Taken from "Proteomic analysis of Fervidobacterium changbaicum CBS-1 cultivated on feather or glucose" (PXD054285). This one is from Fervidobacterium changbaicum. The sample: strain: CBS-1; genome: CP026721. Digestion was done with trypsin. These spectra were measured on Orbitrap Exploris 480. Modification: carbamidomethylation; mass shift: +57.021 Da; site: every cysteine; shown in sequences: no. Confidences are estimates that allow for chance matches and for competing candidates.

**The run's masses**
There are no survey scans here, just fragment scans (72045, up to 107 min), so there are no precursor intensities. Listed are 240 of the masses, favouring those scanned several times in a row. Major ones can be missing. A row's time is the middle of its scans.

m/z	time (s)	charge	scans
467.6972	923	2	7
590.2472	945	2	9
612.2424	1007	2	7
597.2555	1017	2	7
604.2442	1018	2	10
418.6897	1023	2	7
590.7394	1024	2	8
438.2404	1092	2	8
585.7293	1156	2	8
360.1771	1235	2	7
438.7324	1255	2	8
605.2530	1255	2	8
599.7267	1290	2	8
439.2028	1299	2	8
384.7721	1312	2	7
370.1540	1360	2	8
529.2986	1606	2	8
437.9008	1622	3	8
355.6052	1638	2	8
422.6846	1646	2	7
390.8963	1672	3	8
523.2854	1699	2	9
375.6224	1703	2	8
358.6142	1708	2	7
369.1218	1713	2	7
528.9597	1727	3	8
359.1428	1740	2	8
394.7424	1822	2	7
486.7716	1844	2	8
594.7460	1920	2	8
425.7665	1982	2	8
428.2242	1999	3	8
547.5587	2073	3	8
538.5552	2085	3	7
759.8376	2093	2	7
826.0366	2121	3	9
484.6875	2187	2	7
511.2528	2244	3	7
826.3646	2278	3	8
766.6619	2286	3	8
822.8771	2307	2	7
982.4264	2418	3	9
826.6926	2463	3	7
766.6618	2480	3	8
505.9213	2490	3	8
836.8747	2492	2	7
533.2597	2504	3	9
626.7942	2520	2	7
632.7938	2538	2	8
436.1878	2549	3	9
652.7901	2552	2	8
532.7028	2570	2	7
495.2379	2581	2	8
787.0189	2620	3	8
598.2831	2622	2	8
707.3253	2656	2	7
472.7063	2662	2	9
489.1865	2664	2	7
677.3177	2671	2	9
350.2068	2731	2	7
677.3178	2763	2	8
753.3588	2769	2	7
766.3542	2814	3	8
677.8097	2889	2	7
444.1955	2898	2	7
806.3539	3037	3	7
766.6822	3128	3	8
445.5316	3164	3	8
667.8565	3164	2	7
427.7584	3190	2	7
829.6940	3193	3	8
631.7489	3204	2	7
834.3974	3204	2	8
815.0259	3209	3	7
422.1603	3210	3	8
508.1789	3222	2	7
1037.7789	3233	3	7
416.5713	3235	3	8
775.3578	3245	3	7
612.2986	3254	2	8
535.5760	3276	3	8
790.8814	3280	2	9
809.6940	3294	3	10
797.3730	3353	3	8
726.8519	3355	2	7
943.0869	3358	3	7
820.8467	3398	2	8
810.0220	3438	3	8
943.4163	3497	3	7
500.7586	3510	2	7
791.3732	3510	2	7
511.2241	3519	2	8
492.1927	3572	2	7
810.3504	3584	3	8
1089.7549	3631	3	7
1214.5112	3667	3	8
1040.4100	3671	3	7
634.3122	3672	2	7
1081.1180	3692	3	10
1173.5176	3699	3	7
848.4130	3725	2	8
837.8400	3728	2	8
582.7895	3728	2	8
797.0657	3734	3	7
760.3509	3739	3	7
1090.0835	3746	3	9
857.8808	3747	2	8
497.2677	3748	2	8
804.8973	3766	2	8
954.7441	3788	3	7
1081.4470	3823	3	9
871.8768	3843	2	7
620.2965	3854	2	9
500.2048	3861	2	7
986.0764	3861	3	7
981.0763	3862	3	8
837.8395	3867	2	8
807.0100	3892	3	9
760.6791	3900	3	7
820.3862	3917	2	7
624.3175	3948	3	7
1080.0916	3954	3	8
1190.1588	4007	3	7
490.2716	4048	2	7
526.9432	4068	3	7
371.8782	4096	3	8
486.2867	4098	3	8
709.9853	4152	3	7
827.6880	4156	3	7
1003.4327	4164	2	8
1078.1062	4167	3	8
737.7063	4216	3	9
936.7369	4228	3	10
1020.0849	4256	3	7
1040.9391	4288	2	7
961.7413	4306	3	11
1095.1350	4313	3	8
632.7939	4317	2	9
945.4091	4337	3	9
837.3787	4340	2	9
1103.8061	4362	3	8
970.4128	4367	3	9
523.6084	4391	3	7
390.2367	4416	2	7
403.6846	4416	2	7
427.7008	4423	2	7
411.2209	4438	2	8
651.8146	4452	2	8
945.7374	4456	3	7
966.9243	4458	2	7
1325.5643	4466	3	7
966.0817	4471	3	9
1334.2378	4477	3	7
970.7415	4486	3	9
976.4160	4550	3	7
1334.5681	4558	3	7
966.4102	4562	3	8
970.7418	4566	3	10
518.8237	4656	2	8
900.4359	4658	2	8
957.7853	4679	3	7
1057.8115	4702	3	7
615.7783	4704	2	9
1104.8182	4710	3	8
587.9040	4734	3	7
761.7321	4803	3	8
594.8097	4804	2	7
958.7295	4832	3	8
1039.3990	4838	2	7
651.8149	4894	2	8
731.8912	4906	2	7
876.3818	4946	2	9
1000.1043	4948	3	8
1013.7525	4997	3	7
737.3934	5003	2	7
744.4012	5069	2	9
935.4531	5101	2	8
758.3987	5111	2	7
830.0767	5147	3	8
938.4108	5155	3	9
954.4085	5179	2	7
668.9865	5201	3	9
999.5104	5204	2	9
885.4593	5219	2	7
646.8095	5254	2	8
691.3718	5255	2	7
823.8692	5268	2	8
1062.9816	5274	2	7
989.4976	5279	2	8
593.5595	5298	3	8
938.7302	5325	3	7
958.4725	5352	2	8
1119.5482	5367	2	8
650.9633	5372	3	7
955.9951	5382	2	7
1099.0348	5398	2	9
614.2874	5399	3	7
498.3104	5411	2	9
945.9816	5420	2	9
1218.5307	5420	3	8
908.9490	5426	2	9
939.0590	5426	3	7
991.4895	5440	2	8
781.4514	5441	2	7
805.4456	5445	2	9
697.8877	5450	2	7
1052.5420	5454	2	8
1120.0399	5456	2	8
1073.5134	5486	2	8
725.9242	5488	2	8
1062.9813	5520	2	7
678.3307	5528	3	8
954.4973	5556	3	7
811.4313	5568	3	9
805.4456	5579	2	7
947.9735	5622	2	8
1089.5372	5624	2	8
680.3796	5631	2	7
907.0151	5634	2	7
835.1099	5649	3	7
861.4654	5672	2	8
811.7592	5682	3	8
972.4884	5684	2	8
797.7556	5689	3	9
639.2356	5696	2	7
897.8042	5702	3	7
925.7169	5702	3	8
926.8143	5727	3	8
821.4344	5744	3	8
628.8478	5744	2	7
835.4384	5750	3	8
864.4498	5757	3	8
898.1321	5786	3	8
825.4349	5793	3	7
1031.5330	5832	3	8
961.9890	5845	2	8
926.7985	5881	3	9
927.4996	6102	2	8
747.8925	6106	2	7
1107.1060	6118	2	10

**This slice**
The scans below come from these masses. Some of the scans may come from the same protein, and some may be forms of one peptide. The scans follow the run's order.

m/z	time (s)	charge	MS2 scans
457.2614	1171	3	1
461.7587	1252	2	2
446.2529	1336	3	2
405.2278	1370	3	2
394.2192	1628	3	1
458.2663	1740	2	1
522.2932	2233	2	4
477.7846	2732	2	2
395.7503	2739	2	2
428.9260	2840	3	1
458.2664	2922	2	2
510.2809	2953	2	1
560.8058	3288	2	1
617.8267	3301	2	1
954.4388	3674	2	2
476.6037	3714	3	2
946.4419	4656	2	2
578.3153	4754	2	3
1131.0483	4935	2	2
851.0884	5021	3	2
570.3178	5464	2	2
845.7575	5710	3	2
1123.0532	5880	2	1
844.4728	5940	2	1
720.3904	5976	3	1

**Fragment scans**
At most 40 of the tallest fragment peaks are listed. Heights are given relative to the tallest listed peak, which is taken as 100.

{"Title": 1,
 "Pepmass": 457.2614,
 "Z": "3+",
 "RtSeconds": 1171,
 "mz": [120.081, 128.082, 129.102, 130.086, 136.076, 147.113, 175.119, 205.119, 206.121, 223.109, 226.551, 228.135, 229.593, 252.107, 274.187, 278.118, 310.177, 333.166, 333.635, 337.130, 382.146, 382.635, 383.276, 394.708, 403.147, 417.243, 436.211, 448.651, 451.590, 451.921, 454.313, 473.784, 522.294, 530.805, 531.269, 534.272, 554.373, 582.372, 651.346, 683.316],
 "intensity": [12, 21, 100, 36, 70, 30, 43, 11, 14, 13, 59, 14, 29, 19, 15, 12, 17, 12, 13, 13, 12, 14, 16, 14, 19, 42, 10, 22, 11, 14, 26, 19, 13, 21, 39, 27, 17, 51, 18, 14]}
Proposed peptide: RIIAQHNLNYK
Confidence: near certain, 99%
Fragment ions: 147.113 y1 +K; 310.177 y2 +Y; 651.346 y5 +NLN; 394.708 y6++ +H; 383.276 b3 +RII; 454.313 b4 +A; 582.372 b5 +Q; 417.243 b7++ +HN; 473.784 b8++ +L; 530.805 b9++ +N; 129.102 y1-H2O; 130.086 y1-NH3; 522.294 b9-NH3++; 451.590 precursor-NH3+++; 136.076 imm. Y; 451.921 precursor-NH3+++ isotope

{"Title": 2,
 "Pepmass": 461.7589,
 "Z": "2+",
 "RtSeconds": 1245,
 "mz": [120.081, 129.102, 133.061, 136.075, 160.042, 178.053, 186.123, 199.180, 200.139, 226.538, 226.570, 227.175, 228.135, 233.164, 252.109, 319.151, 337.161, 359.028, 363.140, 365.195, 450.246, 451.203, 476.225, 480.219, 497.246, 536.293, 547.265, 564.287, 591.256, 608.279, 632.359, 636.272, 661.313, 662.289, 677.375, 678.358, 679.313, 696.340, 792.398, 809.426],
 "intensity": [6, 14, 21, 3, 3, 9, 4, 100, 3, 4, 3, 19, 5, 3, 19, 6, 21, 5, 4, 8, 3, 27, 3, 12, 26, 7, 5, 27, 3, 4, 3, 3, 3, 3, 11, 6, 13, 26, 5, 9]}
Proposed peptide: IIAQHNLN
Confidence: near certain, 99%
Fragment ions: 133.061 y1 +N; 497.246 y4 +HNL; 696.340 y6 +AQ; 809.426 y7 +I; 227.175 b2 +II; 677.375 b6; 228.135 y2-H2O; 480.219 y4-NH3; 608.279 y5-NH3; 679.313 y6-NH3; 792.398 y7-NH3; 199.180 a2; 252.109 internal-HN; 337.161 internal-AQH; 365.195 internal-HNL; 450.246 internal-IAQH; 451.203 internal-AQHN

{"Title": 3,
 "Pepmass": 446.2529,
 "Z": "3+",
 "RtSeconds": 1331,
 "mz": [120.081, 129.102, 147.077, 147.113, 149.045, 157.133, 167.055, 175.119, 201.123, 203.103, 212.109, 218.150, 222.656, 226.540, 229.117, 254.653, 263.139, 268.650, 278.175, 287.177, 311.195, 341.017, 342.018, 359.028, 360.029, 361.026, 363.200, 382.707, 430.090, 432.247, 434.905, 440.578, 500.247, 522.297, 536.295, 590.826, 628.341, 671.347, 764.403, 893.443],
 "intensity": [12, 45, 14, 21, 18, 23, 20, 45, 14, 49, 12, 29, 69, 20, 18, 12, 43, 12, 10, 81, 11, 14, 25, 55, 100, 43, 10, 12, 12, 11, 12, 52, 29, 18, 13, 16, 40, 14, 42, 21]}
Proposed peptide: HREIIDEIRR
Confidence: near certain, 99%
Fragment ions: 175.119 y1 +R; 222.656 y3++ +IR; 287.177 y4++ +E; 522.297 y8++; 212.109 b3++ +HRE; 536.295 b4 +I; 268.650 b4++; 764.403 b6 +ID; 382.707 b6++; 893.443 b7 +E; 278.175 y4-H2O++; 671.347 y5-NH3; 203.103 b3-H2O++; 440.578 precursor-NH3+++; 201.123 internal-ID-CO; 229.117 internal-ID

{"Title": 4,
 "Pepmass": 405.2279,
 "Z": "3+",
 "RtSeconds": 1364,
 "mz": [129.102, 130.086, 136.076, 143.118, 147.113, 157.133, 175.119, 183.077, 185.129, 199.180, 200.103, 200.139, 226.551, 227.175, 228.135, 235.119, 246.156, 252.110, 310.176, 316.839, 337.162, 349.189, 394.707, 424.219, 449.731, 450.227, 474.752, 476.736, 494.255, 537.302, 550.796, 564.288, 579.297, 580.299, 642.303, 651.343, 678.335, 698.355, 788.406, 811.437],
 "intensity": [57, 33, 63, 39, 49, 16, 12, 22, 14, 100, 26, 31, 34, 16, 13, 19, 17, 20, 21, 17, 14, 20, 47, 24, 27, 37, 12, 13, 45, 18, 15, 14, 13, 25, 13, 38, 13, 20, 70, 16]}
Compared with scan 1, the neutral mass is about 156.10 Da lighter. The peaks in common include that scan's y1, y2, y5 and y6++. Shifted by that mass: scan 1's b3 to 227.175 (b2 here).
Proposed peptide: IIAQHNLNYK
Confidence: near certain, 99%
Fragment ions: 147.113 y1 +K; 310.176 y2 +Y; 424.219 y3 +N; 537.302 y4 +L; 651.343 y5 +N; 788.406 y6 +H; 394.707 y6++; 494.255 y8++ +AQ; 550.796 y9++ +I; 227.175 b2 +II; 129.102 y1-H2O; 130.086 y1-NH3; 199.180 a2; 157.133 internal-IA-CO; 185.129 internal-IA; 200.103 internal-AQ; 200.139 internal-NL-CO; 228.135 internal-NL; 252.110 internal-HN; 337.162 internal-AQH; 136.076 imm. Y

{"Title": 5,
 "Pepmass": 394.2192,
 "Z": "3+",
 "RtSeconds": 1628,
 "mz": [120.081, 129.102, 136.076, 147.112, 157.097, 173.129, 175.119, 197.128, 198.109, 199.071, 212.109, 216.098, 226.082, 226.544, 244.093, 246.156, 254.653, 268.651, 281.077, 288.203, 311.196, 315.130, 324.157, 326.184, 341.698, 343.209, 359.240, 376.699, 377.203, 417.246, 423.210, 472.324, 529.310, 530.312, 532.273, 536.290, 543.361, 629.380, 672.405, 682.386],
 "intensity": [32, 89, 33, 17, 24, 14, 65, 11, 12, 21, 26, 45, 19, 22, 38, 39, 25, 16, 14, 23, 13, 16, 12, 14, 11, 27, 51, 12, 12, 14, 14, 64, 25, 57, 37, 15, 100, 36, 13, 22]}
Against scan 3, this peptide measures about 156.10 Da lighter. Recurring here: that scan's b3++, b4, b4++ and y1.
Proposed peptide: HREIIDEIR
Confidence: near certain, 99%
Fragment ions: 175.119 y1 +R; 288.203 y2 +I; 417.246 y3 +E; 532.273 y4 +D; 423.210 b3 +HRE; 212.109 b3++; 536.290 b4 +I; 268.651 b4++

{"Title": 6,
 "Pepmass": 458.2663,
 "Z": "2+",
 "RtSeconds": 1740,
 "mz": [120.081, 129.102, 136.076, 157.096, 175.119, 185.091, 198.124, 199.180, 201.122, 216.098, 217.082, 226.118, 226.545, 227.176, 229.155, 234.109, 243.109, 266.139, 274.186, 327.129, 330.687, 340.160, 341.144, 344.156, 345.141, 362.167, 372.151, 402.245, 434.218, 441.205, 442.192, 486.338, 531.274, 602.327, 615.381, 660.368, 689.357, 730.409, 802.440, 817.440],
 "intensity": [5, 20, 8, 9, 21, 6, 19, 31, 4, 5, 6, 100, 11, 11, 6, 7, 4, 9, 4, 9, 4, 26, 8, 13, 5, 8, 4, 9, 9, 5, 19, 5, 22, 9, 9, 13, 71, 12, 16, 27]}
Proposed peptide: ILSAEAGVR
Confidence: near certain, 99%
Fragment ions: 175.119 y1 +R; 274.186 y2 +V; 402.245 y4 +AG; 602.327 y6 +AE; 689.357 y7 +S; 802.440 y8 +L; 227.176 b2 +IL; 199.180 a2

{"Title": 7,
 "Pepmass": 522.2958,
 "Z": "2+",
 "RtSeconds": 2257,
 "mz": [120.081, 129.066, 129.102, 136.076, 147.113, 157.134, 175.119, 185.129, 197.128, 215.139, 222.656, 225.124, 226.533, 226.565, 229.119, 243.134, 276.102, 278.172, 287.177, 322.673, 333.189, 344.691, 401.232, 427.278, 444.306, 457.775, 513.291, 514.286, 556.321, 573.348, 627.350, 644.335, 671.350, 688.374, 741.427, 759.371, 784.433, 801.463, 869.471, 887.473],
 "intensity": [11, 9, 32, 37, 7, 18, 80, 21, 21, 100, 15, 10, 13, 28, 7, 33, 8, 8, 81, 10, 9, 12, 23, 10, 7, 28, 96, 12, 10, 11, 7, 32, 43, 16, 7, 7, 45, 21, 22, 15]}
Relative to scan 3, this peptide measures about 293.16 Da lighter. The peaks in common include scan 3's y1 and y4++. Shifted by that mass: scan 3's b4 to 243.134 (b2 here).
Proposed peptide: EIIDEIRR
Confidence: near certain, 99%
Fragment ions: 175.119 y1 +R; 444.306 y3 +IR; 573.348 y4 +E; 287.177 y4++; 688.374 y5 +D; 344.691 y5++; 801.463 y6 +I; 401.232 y6++; 457.775 y7++ +I; 243.134 b2 +EI; 869.471 b7; 427.278 y3-NH3; 556.321 y4-NH3; 278.172 y4-H2O++; 671.350 y5-NH3; 784.433 y6-NH3; 225.124 b2-H2O; 215.139 a2; 513.291 precursor-H2O++; 229.119 internal-ID

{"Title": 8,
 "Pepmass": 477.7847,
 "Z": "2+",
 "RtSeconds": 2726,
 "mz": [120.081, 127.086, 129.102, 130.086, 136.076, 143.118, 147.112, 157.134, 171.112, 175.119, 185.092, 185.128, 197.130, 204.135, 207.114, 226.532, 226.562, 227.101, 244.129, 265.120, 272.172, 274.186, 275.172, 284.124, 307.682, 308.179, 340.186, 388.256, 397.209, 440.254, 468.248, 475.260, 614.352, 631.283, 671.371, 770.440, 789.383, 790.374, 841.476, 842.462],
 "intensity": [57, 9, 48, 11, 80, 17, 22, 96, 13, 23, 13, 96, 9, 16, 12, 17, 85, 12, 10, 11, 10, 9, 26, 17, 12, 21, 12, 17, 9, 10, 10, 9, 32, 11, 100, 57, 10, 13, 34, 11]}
Proposed peptide: LAVGPELAGK
Confidence: near certain, 99%
Fragment ions: 147.112 y1 +K; 204.135 y2 +G; 275.172 y3 +A; 388.256 y4 +L; 614.352 y6 +PE; 307.682 y6++; 671.371 y7 +G; 770.440 y8 +V; 841.476 y9 +A; 185.128 b2 +LA; 129.102 y1-H2O; 130.086 y1-NH3; 157.134 a2; 143.118 internal-AV-CO; 171.112 internal-AV; 227.101 internal-PE; 284.124 internal-GPE; 340.186 internal-PEL; 397.209 internal-GPEL; 468.248 internal-PELAG

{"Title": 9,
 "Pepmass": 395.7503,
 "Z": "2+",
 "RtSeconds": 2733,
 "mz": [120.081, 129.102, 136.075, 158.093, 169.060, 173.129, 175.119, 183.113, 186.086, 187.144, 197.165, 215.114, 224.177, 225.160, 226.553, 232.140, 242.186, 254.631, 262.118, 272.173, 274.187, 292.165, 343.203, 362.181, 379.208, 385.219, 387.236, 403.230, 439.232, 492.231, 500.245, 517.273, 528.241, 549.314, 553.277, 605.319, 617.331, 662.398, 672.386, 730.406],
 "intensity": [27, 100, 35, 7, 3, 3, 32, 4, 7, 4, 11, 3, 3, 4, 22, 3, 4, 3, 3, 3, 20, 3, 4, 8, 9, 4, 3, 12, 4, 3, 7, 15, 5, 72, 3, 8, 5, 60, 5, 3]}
Proposed peptide: KLGIFGR
Confidence: near certain, 99%
Fragment ions: 175.119 y1 +R; 232.140 y2 +G; 379.208 y3 +F; 549.314 y5 +GI; 662.398 y6 +L; 242.186 b2 +KL; 158.093 y1-NH3; 215.114 y2-NH3; 362.181 y3-NH3; 224.177 b2-H2O; 225.160 b2-NH3; 387.236 precursor-NH3++; 120.081 imm. F

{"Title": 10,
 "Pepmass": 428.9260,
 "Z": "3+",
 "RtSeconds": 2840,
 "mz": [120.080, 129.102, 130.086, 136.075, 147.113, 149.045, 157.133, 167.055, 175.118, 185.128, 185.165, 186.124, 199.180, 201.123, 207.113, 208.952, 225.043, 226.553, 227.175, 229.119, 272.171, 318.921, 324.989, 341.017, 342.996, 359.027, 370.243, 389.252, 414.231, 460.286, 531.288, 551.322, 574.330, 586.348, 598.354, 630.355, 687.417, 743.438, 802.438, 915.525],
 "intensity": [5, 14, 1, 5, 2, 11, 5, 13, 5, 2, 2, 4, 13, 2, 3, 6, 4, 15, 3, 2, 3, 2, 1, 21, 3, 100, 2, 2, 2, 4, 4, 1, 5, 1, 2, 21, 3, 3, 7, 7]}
Proposed peptide: LAGKLDINATIR
Confidence: near certain, 99%
Fragment ions: 175.118 y1 +R; 389.252 y3 +TI; 460.286 y4 +A; 574.330 y5 +N; 687.417 y6 +I; 802.438 y7 +D; 915.525 y8 +L; 586.348 y11++ +AGK; 185.128 b2 +LA; 370.243 b4 +GK; 598.354 b6 +LD; 186.124 y3-H2O++; 157.133 a2

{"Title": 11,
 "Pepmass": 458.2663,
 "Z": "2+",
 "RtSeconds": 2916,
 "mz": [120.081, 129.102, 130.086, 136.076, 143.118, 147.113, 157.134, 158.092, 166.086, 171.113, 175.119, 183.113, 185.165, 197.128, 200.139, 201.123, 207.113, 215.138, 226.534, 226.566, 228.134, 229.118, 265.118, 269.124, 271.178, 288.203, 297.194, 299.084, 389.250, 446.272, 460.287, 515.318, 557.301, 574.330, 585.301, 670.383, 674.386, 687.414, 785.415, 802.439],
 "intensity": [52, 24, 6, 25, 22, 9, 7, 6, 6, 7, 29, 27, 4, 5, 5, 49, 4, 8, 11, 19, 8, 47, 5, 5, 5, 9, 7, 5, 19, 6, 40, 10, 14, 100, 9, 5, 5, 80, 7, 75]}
Relative to scan 10, the neutral mass is about 369.24 Da lighter. Recurring here: that scan's y1, y3, y4, y5, y6 and y7. Shifted by that mass: scan 10's b6 to 229.118 (b2 here).
Proposed peptide: LDINATIR
Confidence: near certain, 99%
Fragment ions: 175.119 y1 +R; 288.203 y2 +I; 389.250 y3 +T; 460.287 y4 +A; 574.330 y5 +N; 687.414 y6 +I; 802.439 y7 +D; 229.118 b2 +LD; 158.092 y1-NH3; 271.178 y2-NH3; 557.301 y5-NH3; 670.383 y6-NH3; 785.415 y7-NH3; 201.123 a2; 197.128 internal-TI-H2O; 200.139 internal-IN-CO; 215.138 internal-TI; 228.134 internal-IN

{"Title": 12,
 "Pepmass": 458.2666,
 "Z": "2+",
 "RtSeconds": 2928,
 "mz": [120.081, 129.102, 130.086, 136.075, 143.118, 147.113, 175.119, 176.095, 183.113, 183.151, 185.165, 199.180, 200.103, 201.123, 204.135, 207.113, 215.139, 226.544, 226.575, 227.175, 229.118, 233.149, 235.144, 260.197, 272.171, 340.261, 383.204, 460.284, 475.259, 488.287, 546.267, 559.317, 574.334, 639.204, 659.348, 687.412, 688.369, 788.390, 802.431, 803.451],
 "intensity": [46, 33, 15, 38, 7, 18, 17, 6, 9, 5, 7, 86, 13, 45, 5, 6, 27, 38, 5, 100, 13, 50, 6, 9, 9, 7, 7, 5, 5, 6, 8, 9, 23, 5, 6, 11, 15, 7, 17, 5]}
The same precursor as scan 11 and at about the same time. The peaks in common include that scan's b2, y1, y4, y5, y6 and y7.
Proposed peptide: LDINATIR
Confidence: near certain, 98%
Fragment ions: 175.119 y1 +R; 460.284 y4 +ATI; 574.334 y5 +N; 687.412 y6 +I; 802.431 y7 +D; 229.118 b2 +LD; 201.123 a2

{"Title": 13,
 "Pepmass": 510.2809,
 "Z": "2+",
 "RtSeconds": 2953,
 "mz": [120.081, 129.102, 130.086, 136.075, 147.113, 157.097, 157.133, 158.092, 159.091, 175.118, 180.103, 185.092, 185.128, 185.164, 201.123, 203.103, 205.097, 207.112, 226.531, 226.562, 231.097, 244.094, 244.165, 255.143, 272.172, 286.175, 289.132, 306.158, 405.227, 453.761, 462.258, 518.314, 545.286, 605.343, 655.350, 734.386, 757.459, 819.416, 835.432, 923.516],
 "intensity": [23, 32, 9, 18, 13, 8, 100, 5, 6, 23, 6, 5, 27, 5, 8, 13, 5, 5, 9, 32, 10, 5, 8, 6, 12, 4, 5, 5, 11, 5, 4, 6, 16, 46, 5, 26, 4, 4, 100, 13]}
Proposed peptide: AITESIVMR
Confidence: near certain, 99%
Fragment ions: 175.118 y1 +R; 306.158 y2 +M; 405.227 y3 +V; 518.314 y4 +I; 605.343 y5 +S; 734.386 y6 +E; 835.432 y7 +T; 185.128 b2 +AI; 286.175 b3 +T; 158.092 y1-NH3; 289.132 y2-NH3; 157.133 a2; 201.123 internal-SI; 203.103 internal-TE-CO; 231.097 internal-TE

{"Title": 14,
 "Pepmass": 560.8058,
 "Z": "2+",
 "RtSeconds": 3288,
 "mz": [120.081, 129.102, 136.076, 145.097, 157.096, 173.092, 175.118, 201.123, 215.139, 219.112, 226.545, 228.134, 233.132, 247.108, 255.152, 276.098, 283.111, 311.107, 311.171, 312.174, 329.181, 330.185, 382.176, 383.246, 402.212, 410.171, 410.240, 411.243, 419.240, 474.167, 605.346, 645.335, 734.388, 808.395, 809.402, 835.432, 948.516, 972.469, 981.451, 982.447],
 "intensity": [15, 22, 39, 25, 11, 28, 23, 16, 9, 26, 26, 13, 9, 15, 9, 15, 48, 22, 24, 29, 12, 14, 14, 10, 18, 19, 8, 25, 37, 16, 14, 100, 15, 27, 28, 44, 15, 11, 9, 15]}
Relative to scan 13, the neutral mass is about 101.05 Da heavier. Recurring here: that scan's y1, y5, y6 and y7.
Proposed peptide: TAITESIVMR
Confidence: near certain, 99%
Fragment ions: 175.118 y1 +R; 605.346 y5; 734.388 y6 +E; 835.432 y7 +T; 948.516 y8 +I; 173.092 b2 +TA; 145.097 a2

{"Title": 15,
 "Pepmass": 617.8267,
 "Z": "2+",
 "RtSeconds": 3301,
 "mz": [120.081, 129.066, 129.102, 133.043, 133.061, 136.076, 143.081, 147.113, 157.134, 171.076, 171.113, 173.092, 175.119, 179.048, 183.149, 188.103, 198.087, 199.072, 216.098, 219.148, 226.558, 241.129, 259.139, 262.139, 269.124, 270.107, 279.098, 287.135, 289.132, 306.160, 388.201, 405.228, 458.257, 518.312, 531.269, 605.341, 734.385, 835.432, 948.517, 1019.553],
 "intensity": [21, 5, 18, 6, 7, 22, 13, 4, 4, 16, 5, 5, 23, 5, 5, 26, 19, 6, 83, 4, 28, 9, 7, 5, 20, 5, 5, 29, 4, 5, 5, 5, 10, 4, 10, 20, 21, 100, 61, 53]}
Compared with scan 14, the neutral mass is about 114.04 Da heavier. Recurring here: that scan's y1, y5, y6, y7 and y8. Shifted by that mass: that scan's b2 to 287.135 (b3 here).
Proposed peptide: NTAITESIVMR
Confidence: near certain, 99%
Fragment ions: 175.119 y1 +R; 306.160 y2 +M; 405.228 y3 +V; 518.312 y4 +I; 605.341 y5 +S; 734.385 y6 +E; 835.432 y7 +T; 948.517 y8 +I; 1019.553 y9 +A; 216.098 b2 +NT; 287.135 b3 +A; 289.132 y2-NH3; 388.201 y3-NH3; 198.087 b2-H2O; 199.072 b2-NH3; 269.124 b3-H2O; 270.107 b3-NH3; 188.103 a2; 259.139 a3; 173.092 internal-TA

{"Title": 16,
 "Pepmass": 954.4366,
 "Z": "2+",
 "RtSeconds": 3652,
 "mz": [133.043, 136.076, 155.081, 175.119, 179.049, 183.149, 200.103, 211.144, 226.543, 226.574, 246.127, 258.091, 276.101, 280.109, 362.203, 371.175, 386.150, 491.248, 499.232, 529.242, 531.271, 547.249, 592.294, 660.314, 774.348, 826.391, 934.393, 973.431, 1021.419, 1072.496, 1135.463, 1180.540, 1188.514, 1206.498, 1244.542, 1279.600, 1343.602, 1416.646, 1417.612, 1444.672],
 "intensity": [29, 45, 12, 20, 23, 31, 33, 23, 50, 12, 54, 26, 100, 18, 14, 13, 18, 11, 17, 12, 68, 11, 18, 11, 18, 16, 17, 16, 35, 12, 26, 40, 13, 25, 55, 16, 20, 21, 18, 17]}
Proposed peptide: GAAYTTVGDVM(+15.99)SFTETNK
Confidence: near certain, 99%
Fragment ions: 362.203 y3 +TNK; 491.248 y4 +E; 592.294 y5 +T; 826.391 y7 +SF; 973.431 y8 +M(+15.99); 1072.496 y9 +V; 1244.542 y11 +GD; 1343.602 y12 +V; 1444.672 y13 +T; 200.103 b3 +GAA; 1417.612 b14; 1180.540 y11-CH4SO; 547.249 b6-H2O; 136.076 imm. Y

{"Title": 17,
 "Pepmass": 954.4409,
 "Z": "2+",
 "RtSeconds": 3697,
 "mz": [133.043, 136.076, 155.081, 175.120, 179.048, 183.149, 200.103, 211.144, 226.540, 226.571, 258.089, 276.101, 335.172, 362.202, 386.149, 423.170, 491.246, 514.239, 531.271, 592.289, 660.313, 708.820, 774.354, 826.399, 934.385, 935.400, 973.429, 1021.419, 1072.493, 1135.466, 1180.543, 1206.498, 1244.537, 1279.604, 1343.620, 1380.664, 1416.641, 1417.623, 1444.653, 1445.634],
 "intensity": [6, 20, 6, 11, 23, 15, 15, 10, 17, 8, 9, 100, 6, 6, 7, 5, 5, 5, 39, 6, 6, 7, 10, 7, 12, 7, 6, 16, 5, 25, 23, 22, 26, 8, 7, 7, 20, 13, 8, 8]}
The same precursor as scan 16. Recurring here: scan 16's y4, y5, y7, y8, y9, y11, y12 and y13.
Proposed peptide: GAAYTTVGDVM(+15.99)SFTETNK
Confidence: near certain, 99%
Fragment ions: 362.202 y3 +TNK; 491.246 y4 +E; 592.289 y5 +T; 826.399 y7 +SF; 973.429 y8 +M(+15.99); 1072.493 y9 +V; 1244.537 y11 +GD; 1343.620 y12 +V; 1444.653 y13 +T; 200.103 b3 +GAA; 1417.623 b14; 1180.543 y11-CH4SO; 1380.664 y13-CH4SO; 136.076 imm. Y

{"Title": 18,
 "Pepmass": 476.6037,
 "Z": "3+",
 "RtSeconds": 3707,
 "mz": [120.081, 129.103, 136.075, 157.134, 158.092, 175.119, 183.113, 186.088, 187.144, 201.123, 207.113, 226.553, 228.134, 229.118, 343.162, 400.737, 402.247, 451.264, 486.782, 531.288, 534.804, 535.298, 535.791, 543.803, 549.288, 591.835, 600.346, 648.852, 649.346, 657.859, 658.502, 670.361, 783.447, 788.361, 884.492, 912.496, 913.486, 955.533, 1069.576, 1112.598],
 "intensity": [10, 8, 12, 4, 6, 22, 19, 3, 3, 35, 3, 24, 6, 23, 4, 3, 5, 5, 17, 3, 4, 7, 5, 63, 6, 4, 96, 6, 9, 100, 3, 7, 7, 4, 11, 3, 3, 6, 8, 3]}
Proposed peptide: LDINATIRENLR
Confidence: near certain, 99%
Fragment ions: 175.119 y1 +R; 402.247 y3 +NL; 531.288 y4 +E; 400.737 y6++ +IR; 451.264 y7++ +T; 486.782 y8++ +A; 543.803 y9++ +N; 600.346 y10++ +I; 657.859 y11++ +D; 229.118 b2 +LD; 158.092 y1-NH3; 670.361 y5-NH3; 783.447 y6-NH3; 884.492 y7-NH3; 955.533 y8-NH3; 1069.576 y9-NH3; 534.804 y9-H2O++; 591.835 y10-NH3++; 648.852 y11-H2O++; 649.346 y11-NH3++; 201.123 a2; 186.088 internal-NA; 228.134 internal-IN; 343.162 internal-DIN

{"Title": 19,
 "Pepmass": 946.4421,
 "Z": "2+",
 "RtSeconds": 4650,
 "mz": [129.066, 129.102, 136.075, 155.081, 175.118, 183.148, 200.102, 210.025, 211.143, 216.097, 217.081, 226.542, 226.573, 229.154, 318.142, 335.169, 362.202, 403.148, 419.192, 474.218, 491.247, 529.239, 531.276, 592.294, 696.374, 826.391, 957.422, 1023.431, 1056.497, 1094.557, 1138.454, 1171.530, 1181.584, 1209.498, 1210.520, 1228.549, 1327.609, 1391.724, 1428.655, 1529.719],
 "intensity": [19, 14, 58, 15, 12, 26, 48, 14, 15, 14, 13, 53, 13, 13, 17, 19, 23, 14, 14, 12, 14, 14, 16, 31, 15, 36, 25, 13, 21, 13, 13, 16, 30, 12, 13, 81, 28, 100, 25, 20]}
Against scan 16, the neutral mass is about 15.99 Da lighter. The peaks in common include that scan's b3, y3, y4, y5 and y7. Shifted by that mass: scan 16's y8 to 957.422, y9 to 1056.497, y11 to 1228.549, y12 to 1327.609, y13 to 1428.655.
Proposed peptide: GAAYTTVGDVMSFTETNK
Confidence: near certain, 99%
Fragment ions: 362.202 y3 +TNK; 491.247 y4 +E; 592.294 y5 +T; 826.391 y7 +SF; 957.422 y8 +M; 1056.497 y9 +V; 1171.530 y10 +D; 1228.549 y11 +G; 1327.609 y12 +V; 1428.655 y13 +T; 1529.719 y14 +T; 129.066 b2 +GA; 200.102 b3 +A; 129.102 y1-H2O; 474.218 y4-NH3; 1210.520 y11-H2O; 216.097 internal-TN; 136.075 imm. Y

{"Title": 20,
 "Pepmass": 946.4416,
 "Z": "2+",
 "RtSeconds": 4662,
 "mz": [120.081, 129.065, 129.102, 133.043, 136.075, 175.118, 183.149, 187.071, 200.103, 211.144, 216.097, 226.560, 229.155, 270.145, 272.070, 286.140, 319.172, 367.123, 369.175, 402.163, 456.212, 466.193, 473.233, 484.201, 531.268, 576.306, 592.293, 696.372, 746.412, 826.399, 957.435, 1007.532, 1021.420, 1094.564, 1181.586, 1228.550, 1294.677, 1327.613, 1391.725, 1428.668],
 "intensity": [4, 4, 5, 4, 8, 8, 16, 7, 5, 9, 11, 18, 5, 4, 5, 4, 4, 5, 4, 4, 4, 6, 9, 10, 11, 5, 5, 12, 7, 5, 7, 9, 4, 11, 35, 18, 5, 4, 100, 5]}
The same precursor as scan 19 and at about the same time. Shared peaks include scan 19's b2, b3, y5, y7, y8, y11, y12 and y13.
Proposed peptide: GAAYTTVGDVMSFTETNK
Confidence: very likely, 90%
Fragment ions: 592.293 y5; 826.399 y7 +SF; 957.435 y8 +M; 1228.550 y11 +GDV; 1327.613 y12 +V; 1428.668 y13 +T; 129.065 b2 +GA; 200.103 b3 +A; 129.102 y1-H2O; 473.233 y4-H2O; 120.081 imm. F; 136.075 imm. Y

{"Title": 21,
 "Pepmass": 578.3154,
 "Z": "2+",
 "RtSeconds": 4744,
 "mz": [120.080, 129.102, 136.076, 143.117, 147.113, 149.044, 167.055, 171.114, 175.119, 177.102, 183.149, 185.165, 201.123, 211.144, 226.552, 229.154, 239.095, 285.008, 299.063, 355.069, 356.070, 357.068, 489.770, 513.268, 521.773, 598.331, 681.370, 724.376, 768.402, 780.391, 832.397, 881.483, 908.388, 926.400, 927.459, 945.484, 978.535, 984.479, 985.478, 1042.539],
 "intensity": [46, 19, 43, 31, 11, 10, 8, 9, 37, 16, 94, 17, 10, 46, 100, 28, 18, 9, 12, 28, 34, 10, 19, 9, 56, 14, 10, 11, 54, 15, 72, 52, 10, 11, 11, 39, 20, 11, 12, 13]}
Proposed peptide: LPLSM(+15.99)FYLR
Confidence: near certain, 99%
Fragment ions: 175.119 y1 +R; 598.331 y4 +FYL; 832.397 y6 +SM(+15.99); 945.484 y7 +L; 1042.539 y8 +P; 521.773 y8++; 211.144 b2 +LP; 681.370 y5-CH4SO; 768.402 y6-CH4SO; 881.483 y7-CH4SO; 978.535 y8-CH4SO; 489.770 y8-CH4SO++; 183.149 a2; 201.123 internal-LS; 120.080 imm. F; 136.076 imm. Y

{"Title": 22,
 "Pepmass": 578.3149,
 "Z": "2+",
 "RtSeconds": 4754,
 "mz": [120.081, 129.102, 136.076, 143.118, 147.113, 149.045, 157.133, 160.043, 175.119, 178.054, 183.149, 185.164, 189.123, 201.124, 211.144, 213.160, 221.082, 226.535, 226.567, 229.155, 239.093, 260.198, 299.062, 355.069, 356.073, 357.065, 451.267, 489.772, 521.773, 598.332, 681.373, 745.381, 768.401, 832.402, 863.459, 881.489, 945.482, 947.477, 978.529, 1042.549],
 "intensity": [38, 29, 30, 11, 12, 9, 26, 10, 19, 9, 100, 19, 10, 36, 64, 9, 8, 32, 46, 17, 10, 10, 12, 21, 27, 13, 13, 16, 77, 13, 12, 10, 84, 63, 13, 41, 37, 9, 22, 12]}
The same precursor as scan 21 and at about the same time. Shared peaks include that scan's b2, y1, y4, y6, y7, y8 and y8++.
Proposed peptide: LPLSM(+15.99)FYLR
Confidence: near certain, 99%
Fragment ions: 175.119 y1 +R; 451.267 y3 +YL; 598.332 y4 +F; 832.402 y6 +SM(+15.99); 945.482 y7 +L; 1042.549 y8 +P; 521.773 y8++; 211.144 b2 +LP; 681.373 y5-CH4SO; 768.401 y6-CH4SO; 881.489 y7-CH4SO; 489.772 y8-CH4SO++; 183.149 a2; 201.124 internal-LS; 120.081 imm. F; 136.076 imm. Y

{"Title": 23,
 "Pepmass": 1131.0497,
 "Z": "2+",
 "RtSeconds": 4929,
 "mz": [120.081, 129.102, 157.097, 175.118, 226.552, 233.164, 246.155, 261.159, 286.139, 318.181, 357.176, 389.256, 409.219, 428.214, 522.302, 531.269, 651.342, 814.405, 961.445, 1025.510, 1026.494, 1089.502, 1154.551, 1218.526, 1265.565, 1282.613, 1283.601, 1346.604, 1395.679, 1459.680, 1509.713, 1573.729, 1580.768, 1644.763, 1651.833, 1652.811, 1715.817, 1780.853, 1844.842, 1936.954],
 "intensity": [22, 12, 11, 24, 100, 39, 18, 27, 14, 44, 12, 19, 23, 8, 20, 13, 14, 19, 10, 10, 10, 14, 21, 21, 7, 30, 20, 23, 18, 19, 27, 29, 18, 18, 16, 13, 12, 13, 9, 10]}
Proposed peptide: FIGVEAANLQEQM(+15.99)YELYAR
Confidence: near certain, 99%
Fragment ions: 175.118 y1 +R; 246.155 y2 +A; 409.219 y3 +Y; 522.302 y4 +L; 651.342 y5 +E; 814.405 y6 +Y; 961.445 y7 +M(+15.99); 1089.502 y8 +Q; 1346.604 y10 +QE; 1459.680 y11 +L; 1573.729 y12 +N; 1644.763 y13 +A; 1715.817 y14 +A; 1844.842 y15 +E; 261.159 b2 +FI; 318.181 b3 +G; 1154.551 y9-CH4SO; 1395.679 y11-CH4SO; 1580.768 y13-CH4SO; 1780.853 y15-CH4SO; 233.164 a2; 129.102 internal-GV-CO; 157.097 internal-GV; 286.139 internal-GVE; 357.176 internal-GVEA; 120.081 imm. F

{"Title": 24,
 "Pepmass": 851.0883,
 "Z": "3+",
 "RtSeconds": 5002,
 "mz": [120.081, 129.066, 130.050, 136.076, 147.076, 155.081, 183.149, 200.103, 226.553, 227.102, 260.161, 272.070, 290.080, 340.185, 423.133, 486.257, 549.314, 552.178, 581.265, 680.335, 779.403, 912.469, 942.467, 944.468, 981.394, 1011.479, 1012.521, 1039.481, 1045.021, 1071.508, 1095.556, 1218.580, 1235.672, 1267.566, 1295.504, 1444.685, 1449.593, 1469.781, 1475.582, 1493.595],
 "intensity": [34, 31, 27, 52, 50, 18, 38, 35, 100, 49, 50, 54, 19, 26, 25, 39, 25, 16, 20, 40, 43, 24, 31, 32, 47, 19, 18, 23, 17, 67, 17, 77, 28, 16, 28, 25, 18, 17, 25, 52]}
Compared with scan 17, this peptide measures about 643.38 Da heavier. The peaks in common include scan 17's b3. Moved by the same mass: that scan's y5 to 1235.672 (y11 here), y7 to 1469.781 (y13 here).
Proposed peptide: GAAYTTVGDVM(+15.99)SFTETNKLGIFGR
Confidence: very likely, 90%
Fragment ions: 549.314 y5; 1235.672 y11; 1469.781 y13 +SF; 944.468 y17++; 129.066 b2 +GA; 200.103 b3 +A; 912.469 y17-CH4SO++; 120.081 imm. F; 136.076 imm. Y

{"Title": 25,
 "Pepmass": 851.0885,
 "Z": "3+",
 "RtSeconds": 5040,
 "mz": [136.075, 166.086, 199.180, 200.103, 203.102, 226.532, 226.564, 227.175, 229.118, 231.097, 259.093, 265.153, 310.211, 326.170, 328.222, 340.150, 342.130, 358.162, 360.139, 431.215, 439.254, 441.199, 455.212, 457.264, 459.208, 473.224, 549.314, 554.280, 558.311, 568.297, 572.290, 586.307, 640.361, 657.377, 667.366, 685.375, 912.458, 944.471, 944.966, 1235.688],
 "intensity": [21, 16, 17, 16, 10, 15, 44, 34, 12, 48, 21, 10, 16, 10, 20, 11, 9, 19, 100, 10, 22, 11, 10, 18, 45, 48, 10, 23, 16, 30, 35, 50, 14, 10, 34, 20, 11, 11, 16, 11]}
Same precursor as scan 24. Shared peaks include that scan's b3, y5, y11 and y17++.
Proposed peptide: GAAYTTVGDVM(+15.99)SFTETNKLGIFGR
Confidence: toss-up, 60%
Next best: something unlisted, toss-up, 40%
Fragment ions: 549.314 y5; 1235.688 y11; 944.471 y17++; 200.103 b3 +GAA; 136.075 imm. Y; 944.966 y17++ isotope

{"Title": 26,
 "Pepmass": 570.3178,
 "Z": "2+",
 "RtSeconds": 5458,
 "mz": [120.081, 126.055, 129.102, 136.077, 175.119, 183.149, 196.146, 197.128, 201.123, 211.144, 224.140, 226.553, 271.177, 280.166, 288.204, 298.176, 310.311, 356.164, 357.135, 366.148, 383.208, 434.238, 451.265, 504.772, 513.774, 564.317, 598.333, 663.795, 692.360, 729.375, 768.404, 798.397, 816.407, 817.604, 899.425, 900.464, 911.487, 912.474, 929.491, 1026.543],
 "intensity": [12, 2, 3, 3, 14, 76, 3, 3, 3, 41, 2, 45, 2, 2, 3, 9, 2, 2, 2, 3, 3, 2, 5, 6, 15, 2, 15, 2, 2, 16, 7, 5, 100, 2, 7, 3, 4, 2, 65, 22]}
Against scan 22, this peptide measures about 15.99 Da lighter. Recurring here: that scan's b2, y1, y3 and y4. Moved by the same mass, divided by the ion's charge: scan 22's y6 to 816.407, y7 to 929.491, y8 to 1026.543, y8++ to 513.774.
Proposed peptide: LPLSMFYLR
Confidence: near certain, 99%
Fragment ions: 175.119 y1 +R; 288.204 y2 +L; 451.265 y3 +Y; 598.333 y4 +F; 729.375 y5 +M; 816.407 y6 +S; 929.491 y7 +L; 1026.543 y8 +P; 513.774 y8++; 211.144 b2 +LP; 271.177 y2-NH3; 434.238 y3-NH3; 798.397 y6-H2O; 911.487 y7-H2O; 504.772 y8-H2O++; 183.149 a2; 201.123 internal-LS; 280.166 internal-PLS-H2O; 298.176 internal-PLS; 366.148 internal-SMF; 120.081 imm. F; 136.077 imm. Y

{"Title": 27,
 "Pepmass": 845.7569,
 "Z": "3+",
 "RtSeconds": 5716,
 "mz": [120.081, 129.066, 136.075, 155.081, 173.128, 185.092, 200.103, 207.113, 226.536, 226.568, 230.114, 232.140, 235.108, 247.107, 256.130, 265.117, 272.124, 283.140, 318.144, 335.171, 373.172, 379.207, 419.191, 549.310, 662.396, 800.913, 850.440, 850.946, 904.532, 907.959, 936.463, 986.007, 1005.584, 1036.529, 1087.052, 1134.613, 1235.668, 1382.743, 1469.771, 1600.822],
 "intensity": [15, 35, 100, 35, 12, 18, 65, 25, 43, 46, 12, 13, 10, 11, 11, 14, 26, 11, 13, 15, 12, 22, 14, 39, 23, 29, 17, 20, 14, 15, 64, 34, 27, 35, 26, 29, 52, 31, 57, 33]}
Relative to scan 24, the neutral mass is about 15.99 Da lighter. Shared peaks include that scan's b2, b3, y5, y11 and y13. Shifted by that mass, divided by the ion's charge: scan 24's y17++ to 936.463.
Proposed peptide: GAAYTTVGDVMSFTETNKLGIFGR
Confidence: near certain, 99%
Fragment ions: 232.140 y2 +GR; 379.207 y3 +F; 549.310 y5 +GI; 662.396 y6 +L; 904.532 y8 +NK; 1005.584 y9 +T; 1134.613 y10 +E; 1235.668 y11 +T; 1382.743 y12 +F; 1469.771 y13 +S; 1600.822 y14 +M; 800.913 y14++; 850.440 y15++ +V; 907.959 y16++ +D; 936.463 y17++ +G; 986.007 y18++ +V; 1036.529 y19++ +T; 1087.052 y20++ +T; 129.066 b2 +GA; 200.103 b3 +A; 207.113 internal-AY-CO; 235.108 internal-AY; 247.107 internal-YT-H2O; 265.117 internal-YT; 272.124 internal-VGD; 373.172 internal-TVGD; 120.081 imm. F; 136.075 imm. Y; 850.946 y15++ isotope

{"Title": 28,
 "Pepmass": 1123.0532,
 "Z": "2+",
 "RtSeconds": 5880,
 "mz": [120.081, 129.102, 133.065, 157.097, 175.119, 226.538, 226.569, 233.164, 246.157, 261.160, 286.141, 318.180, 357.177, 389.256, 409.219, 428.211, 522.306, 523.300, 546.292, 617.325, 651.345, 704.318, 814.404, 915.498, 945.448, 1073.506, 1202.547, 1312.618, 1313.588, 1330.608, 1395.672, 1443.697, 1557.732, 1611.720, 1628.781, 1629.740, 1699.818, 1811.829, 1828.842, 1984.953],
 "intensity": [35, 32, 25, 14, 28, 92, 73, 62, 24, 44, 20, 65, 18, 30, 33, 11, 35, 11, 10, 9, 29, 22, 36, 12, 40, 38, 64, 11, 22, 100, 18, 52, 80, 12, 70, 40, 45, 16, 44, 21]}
Relative to scan 23, the neutral mass is about 15.99 Da lighter. Recurring here: that scan's b2, b3, y1, y2, y3, y4, y5 and y6. Moved by the same mass: that scan's y7 to 945.448, y8 to 1073.506, y10 to 1330.608, y11 to 1443.697, y12 to 1557.732.
Proposed peptide: FIGVEAANLQEQMYELYAR
Confidence: near certain, 99%
Fragment ions: 175.119 y1 +R; 246.157 y2 +A; 409.219 y3 +Y; 522.306 y4 +L; 651.345 y5 +E; 814.404 y6 +Y; 945.448 y7 +M; 1073.506 y8 +Q; 1202.547 y9 +E; 1330.608 y10 +Q; 1443.697 y11 +L; 1557.732 y12 +N; 1628.781 y13 +A; 1699.818 y14 +A; 1828.842 y15 +E; 1984.953 y17 +GV; 261.160 b2 +FI; 318.180 b3 +G; 546.292 b5 +VE; 617.325 b6 +A; 915.498 b9 +ANL; 1313.588 y10-NH3; 1811.829 y15-NH3; 233.164 a2; 129.102 internal-GV-CO; 157.097 internal-GV; 286.141 internal-GVE; 357.177 internal-GVEA; 120.081 imm. F

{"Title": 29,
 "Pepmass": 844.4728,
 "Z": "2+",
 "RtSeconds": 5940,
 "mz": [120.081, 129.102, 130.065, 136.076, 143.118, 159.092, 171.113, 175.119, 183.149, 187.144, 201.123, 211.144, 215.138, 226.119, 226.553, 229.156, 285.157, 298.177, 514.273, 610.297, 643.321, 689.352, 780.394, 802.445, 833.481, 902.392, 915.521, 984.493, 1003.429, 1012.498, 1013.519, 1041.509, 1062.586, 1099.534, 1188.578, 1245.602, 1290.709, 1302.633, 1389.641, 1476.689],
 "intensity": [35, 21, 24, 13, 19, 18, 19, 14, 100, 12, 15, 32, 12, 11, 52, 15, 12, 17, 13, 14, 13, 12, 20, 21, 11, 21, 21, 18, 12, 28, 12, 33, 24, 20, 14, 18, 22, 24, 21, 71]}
Compared with scan 6, the neutral mass is about 772.41 Da heavier. Shared peaks include scan 6's y1, y7 and y8.
Proposed peptide: VGAGIDLFILSAEAGVR
Confidence: very likely, 90%
Fragment ions: 175.119 y1 +R; 689.352 y7; 802.445 y8 +L; 915.521 y9 +I; 1062.586 y10 +F; 1290.709 y12 +DL; 285.157 b4; 129.102 a2; 120.081 imm. F

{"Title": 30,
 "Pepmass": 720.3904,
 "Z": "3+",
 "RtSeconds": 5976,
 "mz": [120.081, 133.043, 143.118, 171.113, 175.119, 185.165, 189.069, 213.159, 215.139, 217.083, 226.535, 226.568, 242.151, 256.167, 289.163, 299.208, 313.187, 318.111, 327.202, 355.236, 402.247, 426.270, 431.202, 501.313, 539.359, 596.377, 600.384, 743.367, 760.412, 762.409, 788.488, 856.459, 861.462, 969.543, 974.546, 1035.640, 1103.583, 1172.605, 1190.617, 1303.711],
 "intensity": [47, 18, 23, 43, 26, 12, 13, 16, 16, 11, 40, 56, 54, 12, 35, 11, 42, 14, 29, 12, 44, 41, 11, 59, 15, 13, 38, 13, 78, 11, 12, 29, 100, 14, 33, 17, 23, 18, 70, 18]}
Proposed peptide: VAAAILGMEISELTCVVLNR
Confidence: near certain, 99%
Fragment ions: 175.119 y1 +R; 289.163 y2 +N; 402.247 y3 +L; 501.313 y4 +V; 600.384 y5 +V; 760.412 y6 +C; 861.462 y7 +T; 974.546 y8 +L; 1103.583 y9 +E; 1190.617 y10 +S; 1303.711 y11 +I; 171.113 b2 +VA; 242.151 b3 +A; 313.187 b4 +A; 426.270 b5 +I; 539.359 b6 +L; 596.377 b7 +G; 856.459 b9 +ME; 969.543 b10 +I; 1172.605 y10-H2O; 143.118 a2; 185.165 internal-VL-CO; 189.069 internal-GM; 213.159 internal-VL; 215.139 internal-LT; 217.083 internal-SE; 256.167 internal-AAI; 318.111 internal-GME; 327.202 internal-VLN; 355.236 internal-AILG; 133.043 imm. C(cam)

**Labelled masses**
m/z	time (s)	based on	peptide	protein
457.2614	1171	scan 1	RIIAQHNLNYK	glpX
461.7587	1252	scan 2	IIAQHNLN	glpX
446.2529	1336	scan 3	HREIIDEIRR	glpX
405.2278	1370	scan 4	IIAQHNLNYK	glpX
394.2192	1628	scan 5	HREIIDEIR	glpX
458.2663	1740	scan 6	ILSAEAGVR	Uncharacterized protein (A0AAE6CEC7)
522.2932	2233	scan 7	EIIDEIRR	glpX
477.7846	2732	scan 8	LAVGPELAGK	glpX
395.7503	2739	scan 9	KLGIFGR	Uncharacterized protein (A0AAE6CEC7)
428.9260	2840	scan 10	LAGKLDINATIR	glpX
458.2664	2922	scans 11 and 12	LDINATIR	glpX
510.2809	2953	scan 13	AITESIVMR	glpX
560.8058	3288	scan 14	TAITESIVMR	glpX
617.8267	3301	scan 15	NTAITESIVMR	glpX
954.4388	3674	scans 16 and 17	GAAYTTVGDVM(+15.99)SFTETNK	Uncharacterized protein (A0AAE6CEC7)
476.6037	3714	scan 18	LDINATIRENLR	glpX
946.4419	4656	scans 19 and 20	GAAYTTVGDVMSFTETNK	Uncharacterized protein (A0AAE6CEC7)
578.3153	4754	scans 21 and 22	LPLSM(+15.99)FYLR	Uncharacterized protein (A0AAE6CEC7)
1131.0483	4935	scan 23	FIGVEAANLQEQM(+15.99)YELYAR	Uncharacterized protein (A0AAE6CEC7)
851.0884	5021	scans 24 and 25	GAAYTTVGDVM(+15.99)SFTETNKLGIFGR	Uncharacterized protein (A0AAE6CEC7)
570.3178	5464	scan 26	LPLSMFYLR	Uncharacterized protein (A0AAE6CEC7)
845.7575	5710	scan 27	GAAYTTVGDVMSFTETNKLGIFGR	Uncharacterized protein (A0AAE6CEC7)
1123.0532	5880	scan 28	FIGVEAANLQEQMYELYAR	Uncharacterized protein (A0AAE6CEC7)
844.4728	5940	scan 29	VGAGIDLFILSAEAGVR	Uncharacterized protein (A0AAE6CEC7)
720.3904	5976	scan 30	VAAAILGMEISELTCVVLNR	glpX

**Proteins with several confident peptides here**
- Scans 1, 2, 3, 4, 5, 7, 8, 10, 11, 12, 13, 14, 15, 18 and 30: 14 peptides of Fructose-1,6-bisphosphatase (glpX, A0ABX5QSC3). These scans cover residues 125-166, 169-178, 288-298 and 306-316 of its 336 residues.
- Scans 6, 9, 16, 17, 19, 20, 21, 22, 23, 24, 26, 27, 28 and 29: 7 peptides of Uncharacterized protein (CBS1_09925, A0AAE6CEC7). These scans cover residues 20-38 and 79-128 of its 155 residues. Scan 25 may belong here too.